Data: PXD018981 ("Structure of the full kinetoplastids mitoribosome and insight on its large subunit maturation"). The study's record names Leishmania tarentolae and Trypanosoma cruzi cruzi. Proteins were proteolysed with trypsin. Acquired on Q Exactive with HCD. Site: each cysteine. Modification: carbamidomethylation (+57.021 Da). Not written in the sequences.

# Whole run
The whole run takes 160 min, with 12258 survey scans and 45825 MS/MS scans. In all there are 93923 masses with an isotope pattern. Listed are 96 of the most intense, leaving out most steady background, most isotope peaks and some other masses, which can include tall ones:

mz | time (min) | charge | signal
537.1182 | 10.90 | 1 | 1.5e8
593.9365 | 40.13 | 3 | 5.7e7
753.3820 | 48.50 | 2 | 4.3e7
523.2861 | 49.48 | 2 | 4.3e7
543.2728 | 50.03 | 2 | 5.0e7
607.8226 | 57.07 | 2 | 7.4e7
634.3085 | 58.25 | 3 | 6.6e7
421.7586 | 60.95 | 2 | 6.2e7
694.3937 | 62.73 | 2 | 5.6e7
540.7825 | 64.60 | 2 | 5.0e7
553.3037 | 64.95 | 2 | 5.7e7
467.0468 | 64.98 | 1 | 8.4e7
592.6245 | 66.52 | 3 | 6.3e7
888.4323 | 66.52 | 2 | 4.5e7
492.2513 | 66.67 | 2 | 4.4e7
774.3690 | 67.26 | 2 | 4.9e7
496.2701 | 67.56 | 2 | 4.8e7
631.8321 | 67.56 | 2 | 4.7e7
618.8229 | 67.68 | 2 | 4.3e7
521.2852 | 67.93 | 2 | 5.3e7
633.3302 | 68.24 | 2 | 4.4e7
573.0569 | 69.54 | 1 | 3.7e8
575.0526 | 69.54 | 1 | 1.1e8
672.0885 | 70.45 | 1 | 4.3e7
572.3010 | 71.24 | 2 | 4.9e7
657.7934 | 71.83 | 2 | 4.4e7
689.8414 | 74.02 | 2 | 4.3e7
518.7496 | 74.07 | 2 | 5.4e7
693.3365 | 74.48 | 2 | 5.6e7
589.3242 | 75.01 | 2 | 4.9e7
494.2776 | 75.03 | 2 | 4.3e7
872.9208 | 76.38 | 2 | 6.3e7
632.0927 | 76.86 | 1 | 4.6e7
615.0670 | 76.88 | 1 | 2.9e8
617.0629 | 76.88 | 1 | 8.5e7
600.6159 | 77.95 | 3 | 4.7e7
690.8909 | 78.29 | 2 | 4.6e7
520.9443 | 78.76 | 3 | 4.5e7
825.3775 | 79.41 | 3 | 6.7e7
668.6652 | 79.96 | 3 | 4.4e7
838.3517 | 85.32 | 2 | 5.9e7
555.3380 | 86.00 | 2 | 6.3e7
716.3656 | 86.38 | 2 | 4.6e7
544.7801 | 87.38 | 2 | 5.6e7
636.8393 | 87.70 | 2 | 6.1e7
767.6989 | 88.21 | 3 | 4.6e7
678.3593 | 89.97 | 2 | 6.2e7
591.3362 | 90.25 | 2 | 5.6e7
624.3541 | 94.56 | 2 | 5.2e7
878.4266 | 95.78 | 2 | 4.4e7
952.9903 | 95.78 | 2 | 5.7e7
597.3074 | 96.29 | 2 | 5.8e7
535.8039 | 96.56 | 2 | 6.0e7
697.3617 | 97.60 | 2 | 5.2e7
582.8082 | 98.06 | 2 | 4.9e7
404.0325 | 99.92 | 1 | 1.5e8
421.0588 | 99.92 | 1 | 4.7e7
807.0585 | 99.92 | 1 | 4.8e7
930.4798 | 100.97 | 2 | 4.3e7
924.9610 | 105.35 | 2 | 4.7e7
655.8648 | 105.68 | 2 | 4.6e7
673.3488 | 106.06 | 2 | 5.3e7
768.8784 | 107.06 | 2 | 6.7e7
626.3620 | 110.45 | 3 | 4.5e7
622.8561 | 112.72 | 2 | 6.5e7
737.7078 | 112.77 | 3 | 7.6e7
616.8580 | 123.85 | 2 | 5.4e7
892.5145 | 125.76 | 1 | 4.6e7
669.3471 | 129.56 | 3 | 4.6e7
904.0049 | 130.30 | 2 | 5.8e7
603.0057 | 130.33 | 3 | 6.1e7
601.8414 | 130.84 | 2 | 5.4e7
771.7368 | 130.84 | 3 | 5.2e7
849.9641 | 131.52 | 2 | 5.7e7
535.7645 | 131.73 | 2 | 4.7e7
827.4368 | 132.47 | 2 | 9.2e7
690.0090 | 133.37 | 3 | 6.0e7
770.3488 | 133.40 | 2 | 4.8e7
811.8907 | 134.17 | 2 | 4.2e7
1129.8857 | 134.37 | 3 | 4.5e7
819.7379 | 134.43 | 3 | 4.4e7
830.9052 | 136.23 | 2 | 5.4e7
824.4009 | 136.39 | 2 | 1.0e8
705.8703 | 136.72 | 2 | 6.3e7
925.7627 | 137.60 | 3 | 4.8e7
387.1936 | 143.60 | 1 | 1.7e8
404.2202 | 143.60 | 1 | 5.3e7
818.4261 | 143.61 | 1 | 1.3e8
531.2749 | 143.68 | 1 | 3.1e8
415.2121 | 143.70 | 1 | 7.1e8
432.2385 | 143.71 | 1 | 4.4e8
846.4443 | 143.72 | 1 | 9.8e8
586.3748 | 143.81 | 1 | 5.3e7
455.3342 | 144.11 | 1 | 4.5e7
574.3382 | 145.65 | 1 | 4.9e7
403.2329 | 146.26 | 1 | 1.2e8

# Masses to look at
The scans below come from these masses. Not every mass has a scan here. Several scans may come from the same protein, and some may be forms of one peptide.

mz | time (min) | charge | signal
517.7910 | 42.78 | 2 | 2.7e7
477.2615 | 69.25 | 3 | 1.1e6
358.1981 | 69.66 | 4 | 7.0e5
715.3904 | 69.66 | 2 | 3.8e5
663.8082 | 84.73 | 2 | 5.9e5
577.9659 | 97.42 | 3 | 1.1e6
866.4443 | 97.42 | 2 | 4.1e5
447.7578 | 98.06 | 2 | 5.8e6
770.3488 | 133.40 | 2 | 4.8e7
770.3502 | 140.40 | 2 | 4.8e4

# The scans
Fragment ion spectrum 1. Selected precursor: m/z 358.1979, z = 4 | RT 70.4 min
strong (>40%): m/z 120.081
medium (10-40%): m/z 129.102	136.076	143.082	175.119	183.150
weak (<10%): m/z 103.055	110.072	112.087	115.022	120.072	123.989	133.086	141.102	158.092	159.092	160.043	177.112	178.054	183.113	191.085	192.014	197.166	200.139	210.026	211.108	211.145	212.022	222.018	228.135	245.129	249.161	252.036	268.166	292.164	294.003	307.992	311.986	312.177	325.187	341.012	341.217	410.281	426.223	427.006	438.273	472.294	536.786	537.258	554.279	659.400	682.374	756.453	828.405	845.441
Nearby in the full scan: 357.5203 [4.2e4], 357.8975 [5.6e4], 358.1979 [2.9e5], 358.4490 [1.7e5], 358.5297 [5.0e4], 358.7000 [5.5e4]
Peak identities: 175.119 (y1+), 312.177 (y2+), 426.223 (y3+), 554.279 (y4+), 682.374 (y5+), 845.441 (y6+), 536.786 (y8++), 245.129 (b2+), 158.092 (y1-NH3+), 537.258 (y4-NH3+), 828.405 (y6-NH3+), 183.150 (internal-PL-CO), 200.139 (internal-LN-CO), 211.145 (internal-PL), 228.135 (internal-LN), 292.164 (internal-YK), 325.187 (internal-PLN), 341.217 (internal-LNL), 438.273 (internal-PLNL), 110.072 (H immonium), 112.087 (R-NH3 immonium), 120.081 (F immonium), 136.076 (Y immonium)
Call: FPLNLYKQNHR
Match probability: 99%

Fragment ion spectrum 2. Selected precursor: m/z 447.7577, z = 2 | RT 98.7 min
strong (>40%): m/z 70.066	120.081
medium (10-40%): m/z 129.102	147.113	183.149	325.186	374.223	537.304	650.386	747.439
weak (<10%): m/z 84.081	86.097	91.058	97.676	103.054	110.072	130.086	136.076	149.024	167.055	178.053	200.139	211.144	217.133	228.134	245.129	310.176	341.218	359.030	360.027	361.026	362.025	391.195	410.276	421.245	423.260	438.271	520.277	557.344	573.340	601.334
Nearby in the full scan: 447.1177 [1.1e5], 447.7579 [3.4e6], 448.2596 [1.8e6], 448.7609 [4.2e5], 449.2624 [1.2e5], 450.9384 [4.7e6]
Relative to scan 1, this peptide measures about 535.26 Da lighter. Shared peaks include that scan's b2+. Shifted by that mass: scan 1's y5+ to 147.113 (y1+ here), y6+ to 310.176 (y2+ here).
Peak identities: 147.113 (y1+), 310.176 (y2+), 423.260 (y3+), 537.304 (y4+), 650.386 (y5+), 747.439 (y6+), 374.223 (y6++), 245.129 (b2+), 129.102 (y1-H2O+), 130.086 (y1-NH3+), 520.277 (y4-NH3+), 217.133 (a2+), 183.149 (internal-PL-CO), 200.139 (internal-LN-CO), 211.144 (internal-PL), 228.134 (internal-LN), 325.186 (internal-PLN), 341.218 (internal-LNL), 391.195 (internal-NLY), 438.271 (internal-PLNL), 601.334 (internal-PLNLY), 70.066 (P immonium), 84.081 (K-NH3 immonium), 86.097 (L/I immonium), 120.081 (F immonium), 136.076 (Y immonium)
Call: FPLNLYK
Match probability: 99%

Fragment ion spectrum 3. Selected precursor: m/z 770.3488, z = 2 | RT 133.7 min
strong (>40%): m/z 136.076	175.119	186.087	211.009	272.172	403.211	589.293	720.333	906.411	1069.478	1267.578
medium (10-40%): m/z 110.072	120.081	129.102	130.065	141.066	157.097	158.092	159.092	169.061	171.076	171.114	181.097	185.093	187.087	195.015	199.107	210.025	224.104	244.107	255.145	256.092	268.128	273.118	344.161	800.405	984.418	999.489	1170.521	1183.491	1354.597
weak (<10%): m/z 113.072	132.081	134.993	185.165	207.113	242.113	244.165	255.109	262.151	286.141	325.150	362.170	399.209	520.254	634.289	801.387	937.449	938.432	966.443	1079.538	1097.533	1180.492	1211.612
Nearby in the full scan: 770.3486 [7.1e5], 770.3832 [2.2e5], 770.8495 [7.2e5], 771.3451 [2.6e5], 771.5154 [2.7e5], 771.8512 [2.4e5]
Peak identities: 175.119 (y1+), 272.172 (y2+), 403.211 (y3+), 589.293 (y4+), 720.333 (y5+), 906.411 (y6+), 1069.478 (y7+), 1170.521 (y8+), 1267.578 (y9+), 1354.597 (y10+), 186.087 (b2+), 273.118 (b3+), 634.289 (b6+), 255.145 (y2-NH3+), 169.061 (b2-NH3+), 255.109 (b3-H2O+), 256.092 (b3-NH3+), 158.092 (a2+), 157.097 (internal-SP-CO), 171.114 (internal-PT-CO), 181.097 (internal-PT-H2O), 185.093 (internal-SP), 199.107 (internal-PT), 268.128 (internal-SPT-H2O), 286.141 (internal-SPT), 344.161 (internal-PTY-H2O), 362.170 (internal-PTY), 136.076 (Y immonium), 159.092 (W immonium)
Call: ANSPTYWMWMPR
Match probability: 99%

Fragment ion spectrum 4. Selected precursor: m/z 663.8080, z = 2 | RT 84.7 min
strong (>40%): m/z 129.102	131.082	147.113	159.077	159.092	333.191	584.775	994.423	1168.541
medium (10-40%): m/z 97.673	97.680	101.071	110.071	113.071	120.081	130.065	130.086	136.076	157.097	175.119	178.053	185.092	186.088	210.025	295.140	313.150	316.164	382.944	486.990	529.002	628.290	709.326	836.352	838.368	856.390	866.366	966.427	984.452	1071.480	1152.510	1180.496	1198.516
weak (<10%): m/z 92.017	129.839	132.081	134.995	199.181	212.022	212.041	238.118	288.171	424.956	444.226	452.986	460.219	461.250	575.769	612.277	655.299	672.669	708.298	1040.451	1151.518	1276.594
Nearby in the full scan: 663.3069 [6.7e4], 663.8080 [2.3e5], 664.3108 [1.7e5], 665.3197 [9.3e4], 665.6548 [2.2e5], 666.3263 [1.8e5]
Peak identities: 147.113 (y1+), 333.191 (y2+), 461.250 (y3+), 612.277 (y4+), 709.326 (y5+), 856.390 (y6+), 984.452 (y7+), 1071.480 (y8+), 1168.541 (y9+), 584.775 (y9++), 628.290 (y10++), 159.077 (b2+), 866.366 (b8+), 994.423 (b9+), 1180.496 (b10+), 129.102 (y1-H2O+), 130.086 (y1-NH3+), 316.164 (y2-NH3+), 444.226 (y3-NH3+), 1151.518 (y9-NH3+), 575.769 (y9-H2O++), 238.118 (b3-H2O+), 131.082 (a2+), 838.368 (a8+), 966.427 (a9+), 1152.510 (a10+), 655.299 (parent-NH3++), 157.097 (internal-SP-CO), 185.092 (internal-SP), 295.140 (internal-PSQ-H2O), 313.150 (internal-PSQ), 460.219 (internal-PSQF), 708.298 (internal-PSQFPE(na)), 101.071 (Q immonium), 120.081 (F immonium), 159.092 (W immonium)
Call: ASPSQFPEQWK and a sodium ion in place of a proton (+21.982 Da), position not fixed by the fragments
Match probability: 90%

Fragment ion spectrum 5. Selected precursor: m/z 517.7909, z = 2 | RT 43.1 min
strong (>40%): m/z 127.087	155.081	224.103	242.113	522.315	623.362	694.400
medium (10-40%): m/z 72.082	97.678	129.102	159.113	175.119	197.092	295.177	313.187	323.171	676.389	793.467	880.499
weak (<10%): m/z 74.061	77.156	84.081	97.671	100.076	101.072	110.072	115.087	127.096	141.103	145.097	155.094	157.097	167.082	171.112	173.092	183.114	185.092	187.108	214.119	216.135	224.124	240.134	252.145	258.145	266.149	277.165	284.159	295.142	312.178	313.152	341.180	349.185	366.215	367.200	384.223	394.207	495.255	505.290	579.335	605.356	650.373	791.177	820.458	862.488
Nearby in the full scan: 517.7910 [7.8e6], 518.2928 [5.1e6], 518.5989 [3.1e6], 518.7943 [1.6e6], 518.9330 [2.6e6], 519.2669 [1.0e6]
Peak identities: 175.119 (y1+), 312.178 (y2+), 522.315 (y4+), 623.362 (y5+), 694.400 (y6+), 793.467 (y7+), 880.499 (y8+), 155.081 (b2+), 242.113 (b3+), 341.180 (b4+), 505.290 (y4-NH3+), 605.356 (y5-H2O+), 676.389 (y6-H2O+), 862.488 (y8-H2O+), 224.103 (b3-H2O+), 323.171 (b4-H2O+), 394.207 (b5-H2O+), 495.255 (b6-H2O+), 127.087 (a2+), 214.119 (a3+), 313.187 (a4+), 145.097 (internal-AT-CO), 157.097 (internal-PS-CO), 159.113 (internal-SV-CO), 167.082 (internal-PS-H2O), 171.112 (internal-VA), 173.092 (internal-AT), 185.092 (internal-PS), 187.108 (internal-SV), 240.134 (internal-SVA-H2O), 258.145 (internal-SVA), 266.149 (internal-PSV-H2O), 284.159 (internal-PSV), 72.082 (V immonium), 74.061 (T immonium), 110.072 (H immonium)
Call: GPSVATPLHR
Match probability: 99%

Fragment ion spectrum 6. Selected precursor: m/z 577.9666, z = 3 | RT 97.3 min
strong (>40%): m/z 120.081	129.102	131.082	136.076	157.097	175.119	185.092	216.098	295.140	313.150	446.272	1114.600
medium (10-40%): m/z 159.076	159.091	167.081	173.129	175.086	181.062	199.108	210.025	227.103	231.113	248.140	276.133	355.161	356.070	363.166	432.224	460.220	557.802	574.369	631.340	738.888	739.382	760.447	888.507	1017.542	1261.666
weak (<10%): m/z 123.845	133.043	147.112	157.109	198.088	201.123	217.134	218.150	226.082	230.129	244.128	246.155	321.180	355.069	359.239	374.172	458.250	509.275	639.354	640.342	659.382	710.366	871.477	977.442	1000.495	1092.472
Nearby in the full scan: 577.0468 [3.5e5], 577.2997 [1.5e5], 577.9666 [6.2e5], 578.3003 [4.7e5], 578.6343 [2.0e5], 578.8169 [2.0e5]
Relative to scan 4, the neutral mass is about 405.28 Da heavier. Shared peaks include scan 4's b2+. Shifted by that mass: scan 4's y4+ to 1017.542 (y8+ here), y5+ to 1114.600 (y9+ here), y6+ to 1261.666 (y10+ here).
Peak identities: 175.119 (y1+), 246.155 (y2+), 359.239 (y3+), 446.272 (y4+), 574.369 (y5+), 760.447 (y6+), 888.507 (y7+), 1017.542 (y8+), 509.275 (y8++), 1114.600 (y9+), 557.802 (y9++), 1261.666 (y10+), 631.340 (y10++), 738.888 (y12++), 159.076 (b2+), 157.109 (y1-H2O+), 871.477 (y7-NH3+), 131.082 (a2+), 157.097 (internal-SP-CO), 167.081 (internal-SP-H2O), 173.129 (internal-SL-CO), 185.092 (internal-SP), 198.088 (internal-SQ-H2O), 199.108 (internal-PE-CO), 201.123 (internal-SL), 216.098 (internal-SQ), 227.103 (internal-PE), 248.140 (internal-QF-CO), 276.133 (internal-QF), 295.140 (internal-PSQ-H2O), 313.150 (internal-PSQ), 355.161 (internal-PEQ), 363.166 (internal-SQF), 374.172 (internal-FPE), 460.220 (internal-PSQF), 120.081 (F immonium), 159.091 (W immonium)
Call: ASPSQFPEQWKSLAR
Match probability: 99%

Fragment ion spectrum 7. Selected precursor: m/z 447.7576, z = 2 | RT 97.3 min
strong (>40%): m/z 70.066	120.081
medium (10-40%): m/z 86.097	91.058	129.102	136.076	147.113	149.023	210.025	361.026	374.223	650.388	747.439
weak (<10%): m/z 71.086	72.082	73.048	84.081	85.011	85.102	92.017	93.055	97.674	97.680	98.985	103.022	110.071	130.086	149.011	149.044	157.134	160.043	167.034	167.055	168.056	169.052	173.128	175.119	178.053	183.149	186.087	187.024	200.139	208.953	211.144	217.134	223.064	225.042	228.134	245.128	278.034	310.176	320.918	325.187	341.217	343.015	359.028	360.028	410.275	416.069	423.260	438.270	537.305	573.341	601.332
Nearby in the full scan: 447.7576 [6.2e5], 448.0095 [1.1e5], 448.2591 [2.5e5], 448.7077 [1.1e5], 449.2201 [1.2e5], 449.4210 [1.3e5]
Same precursor as scan 2. Shared peaks include scan 2's b2+, y1+, y2+, y3+, y4+, y5+, y6+ and y6++.
Peak identities: 147.113 (y1+), 310.176 (y2+), 423.260 (y3+), 537.305 (y4+), 650.388 (y5+), 747.439 (y6+), 374.223 (y6++), 245.128 (b2+), 129.102 (y1-H2O+), 130.086 (y1-NH3+), 217.134 (a2+), 183.149 (internal-PL-CO), 200.139 (internal-LN-CO), 211.144 (internal-PL), 228.134 (internal-LN), 325.187 (internal-PLN), 341.217 (internal-LNL), 438.270 (internal-PLNL), 601.332 (internal-PLNLY), 70.066 (P immonium), 84.081 (K-NH3 immonium), 86.097 (L/I immonium), 120.081 (F immonium), 136.076 (Y immonium)
Call: FPLNLYK
Match probability: 99%

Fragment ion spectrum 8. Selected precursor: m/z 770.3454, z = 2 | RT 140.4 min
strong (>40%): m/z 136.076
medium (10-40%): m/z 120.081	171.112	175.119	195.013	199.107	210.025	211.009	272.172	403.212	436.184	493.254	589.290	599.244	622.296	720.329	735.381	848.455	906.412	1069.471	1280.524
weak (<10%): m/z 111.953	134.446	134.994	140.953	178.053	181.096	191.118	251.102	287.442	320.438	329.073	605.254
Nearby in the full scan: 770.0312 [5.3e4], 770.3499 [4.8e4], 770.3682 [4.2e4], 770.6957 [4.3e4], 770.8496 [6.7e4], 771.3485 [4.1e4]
Same precursor as scan 3, but 7 min later. Shared peaks include that scan's y1+, y2+, y3+, y4+, y5+, y6+ and y7+.
Peak identities: 175.119 (y1+), 272.172 (y2+), 403.212 (y3+), 589.290 (y4+), 720.329 (y5+), 906.412 (y6+), 1069.471 (y7+), 136.076 (Y immonium)
Call: ANSPTYWMWMPR
Match probability: 99%

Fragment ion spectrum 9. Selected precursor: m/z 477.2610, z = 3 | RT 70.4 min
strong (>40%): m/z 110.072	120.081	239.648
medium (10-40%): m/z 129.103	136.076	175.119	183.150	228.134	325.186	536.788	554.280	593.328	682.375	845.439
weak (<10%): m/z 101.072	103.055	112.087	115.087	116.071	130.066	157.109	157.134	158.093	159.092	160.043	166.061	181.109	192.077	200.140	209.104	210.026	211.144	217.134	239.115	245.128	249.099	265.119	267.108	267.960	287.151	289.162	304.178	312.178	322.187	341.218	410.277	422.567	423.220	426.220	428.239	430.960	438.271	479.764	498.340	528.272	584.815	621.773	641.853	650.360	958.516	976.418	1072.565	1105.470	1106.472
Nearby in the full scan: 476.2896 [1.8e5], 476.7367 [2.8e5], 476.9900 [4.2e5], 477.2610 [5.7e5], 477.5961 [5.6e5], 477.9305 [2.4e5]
Same neutral mass as scan 1, at another charge and at about the same time. The peaks in common include scan 1's b2+, y1+, y2+, y3+, y4+, y5+, y6+ and y8++.
Peak identities: 175.119 (y1+), 312.178 (y2+), 426.220 (y3+), 554.280 (y4+), 682.375 (y5+), 845.439 (y6+), 423.220 (y6++), 958.516 (y7+), 479.764 (y7++), 1072.565 (y8+), 536.788 (y8++), 593.328 (y9++), 641.853 (y10++), 428.239 (y10+++), 245.128 (b2+), 157.109 (y1-H2O+), 158.093 (y1-NH3+), 528.272 (y8-NH3++), 584.815 (y9-NH3++), 217.134 (a2+), 183.150 (internal-PL-CO), 200.140 (internal-LN-CO), 211.144 (internal-PL), 228.134 (internal-LN), 325.186 (internal-PLN), 341.218 (internal-LNL), 438.271 (internal-PLNL), 101.072 (Q immonium), 110.072 (H immonium), 112.087 (R-NH3 immonium), 120.081 (F immonium), 136.076 (Y immonium)
Call: FPLNLYKQNHR
Match probability: 99%

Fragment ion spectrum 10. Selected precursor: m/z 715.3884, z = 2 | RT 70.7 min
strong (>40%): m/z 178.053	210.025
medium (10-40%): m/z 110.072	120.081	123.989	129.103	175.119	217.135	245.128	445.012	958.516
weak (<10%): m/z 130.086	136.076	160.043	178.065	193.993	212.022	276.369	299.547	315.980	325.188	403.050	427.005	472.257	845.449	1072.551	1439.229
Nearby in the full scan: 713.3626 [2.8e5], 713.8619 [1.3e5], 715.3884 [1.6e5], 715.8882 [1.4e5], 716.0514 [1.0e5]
The same neutral mass as scan 1, in a different charge state and at about the same time. The peaks in common include scan 1's b2+, y1+ and y6+.
Peak identities: 175.119 (y1+), 845.449 (y6+), 958.516 (y7+), 1072.551 (y8+), 245.128 (b2+), 472.257 (b4+), 217.135 (a2+), 325.188 (internal-PLN), 110.072 (H immonium), 120.081 (F immonium), 136.076 (Y immonium)
Call: FPLNLYKQNHR
Match probability: 99%

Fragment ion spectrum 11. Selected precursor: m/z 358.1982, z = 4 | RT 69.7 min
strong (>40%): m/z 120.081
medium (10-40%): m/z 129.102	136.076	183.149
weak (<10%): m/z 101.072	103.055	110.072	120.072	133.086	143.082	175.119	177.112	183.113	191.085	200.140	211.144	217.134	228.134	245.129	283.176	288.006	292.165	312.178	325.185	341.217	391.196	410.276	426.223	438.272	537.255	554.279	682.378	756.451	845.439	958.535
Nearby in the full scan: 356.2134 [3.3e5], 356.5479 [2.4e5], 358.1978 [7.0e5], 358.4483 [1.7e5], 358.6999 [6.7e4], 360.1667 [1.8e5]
The same precursor as scan 1. The peaks in common include scan 1's b2+, y1+, y2+, y3+, y4+, y5+ and y6+.
Peak identities: 175.119 (y1+), 312.178 (y2+), 426.223 (y3+), 554.279 (y4+), 682.378 (y5+), 845.439 (y6+), 245.129 (b2+), 537.255 (y4-NH3+), 217.134 (a2+), 183.149 (internal-PL-CO), 200.140 (internal-LN-CO), 211.144 (internal-PL), 228.134 (internal-LN), 292.165 (internal-YK), 325.185 (internal-PLN), 341.217 (internal-LNL), 391.196 (internal-NLY), 438.272 (internal-PLNL), 101.072 (Q immonium), 110.072 (H immonium), 120.081 (F immonium), 136.076 (Y immonium)
Call: FPLNLYKQNHR
Match probability: 99%

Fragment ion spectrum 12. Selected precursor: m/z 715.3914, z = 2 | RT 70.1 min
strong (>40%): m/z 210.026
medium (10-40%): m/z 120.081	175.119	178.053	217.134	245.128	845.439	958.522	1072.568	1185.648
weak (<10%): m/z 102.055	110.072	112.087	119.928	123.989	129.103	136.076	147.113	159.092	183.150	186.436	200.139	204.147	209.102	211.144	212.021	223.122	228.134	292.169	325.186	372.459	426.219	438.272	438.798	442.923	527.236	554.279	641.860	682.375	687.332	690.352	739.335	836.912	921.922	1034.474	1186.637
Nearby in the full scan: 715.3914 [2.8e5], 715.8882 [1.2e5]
The same neutral mass as scan 11, at another charge and at about the same time. The peaks in common include scan 11's b2+, y1+, y3+, y4+, y5+ and y6+.
Peak identities: 175.119 (y1+), 426.219 (y3+), 554.279 (y4+), 682.375 (y5+), 845.439 (y6+), 958.522 (y7+), 1072.568 (y8+), 1185.648 (y9+), 641.860 (y10++), 245.128 (b2+), 217.134 (a2+), 325.186 (internal-PLN), 438.272 (internal-PLNL), 110.072 (H immonium), 112.087 (R-NH3 immonium), 120.081 (F immonium), 136.076 (Y immonium)
Call: FPLNLYKQNHR
Match probability: 99%

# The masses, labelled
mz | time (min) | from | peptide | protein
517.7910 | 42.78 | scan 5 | GPSVATPLHR | Uncharacterized protein (A0A640KVA3)
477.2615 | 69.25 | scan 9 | FPLNLYKQNHR | Uncharacterized protein (A0A640KVA3)
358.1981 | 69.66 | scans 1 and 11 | FPLNLYKQNHR | Uncharacterized protein (A0A640KVA3)
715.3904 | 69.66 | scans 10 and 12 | FPLNLYKQNHR | Uncharacterized protein (A0A640KVA3)
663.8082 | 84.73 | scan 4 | ASPSQFPEQWK + a sodium ion in place of a proton (+21.982 Da) (site open) | Uncharacterized protein (A0A640KVA3)
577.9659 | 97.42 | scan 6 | ASPSQFPEQWKSLAR | Uncharacterized protein (A0A640KVA3)
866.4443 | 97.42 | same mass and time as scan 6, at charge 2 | ASPSQFPEQWKSLAR | Uncharacterized protein (A0A640KVA3)
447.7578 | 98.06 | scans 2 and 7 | FPLNLYK | Uncharacterized protein (A0A640KVA3)
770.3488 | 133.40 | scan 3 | ANSPTYWMWMPR | Uncharacterized protein (A0A640KVA3)
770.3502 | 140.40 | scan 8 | ANSPTYWMWMPR | Uncharacterized protein (A0A640KVA3)

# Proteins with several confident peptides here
- Scans 1, 2, 3, 4, 5, 6, 7, 8, 9, 10, 11 and 12: 6 peptides of Uncharacterized protein (LtaPh_3642500, A0A640KVA3). These scans cover residues 111-121 and 133-169 of its 184 residues.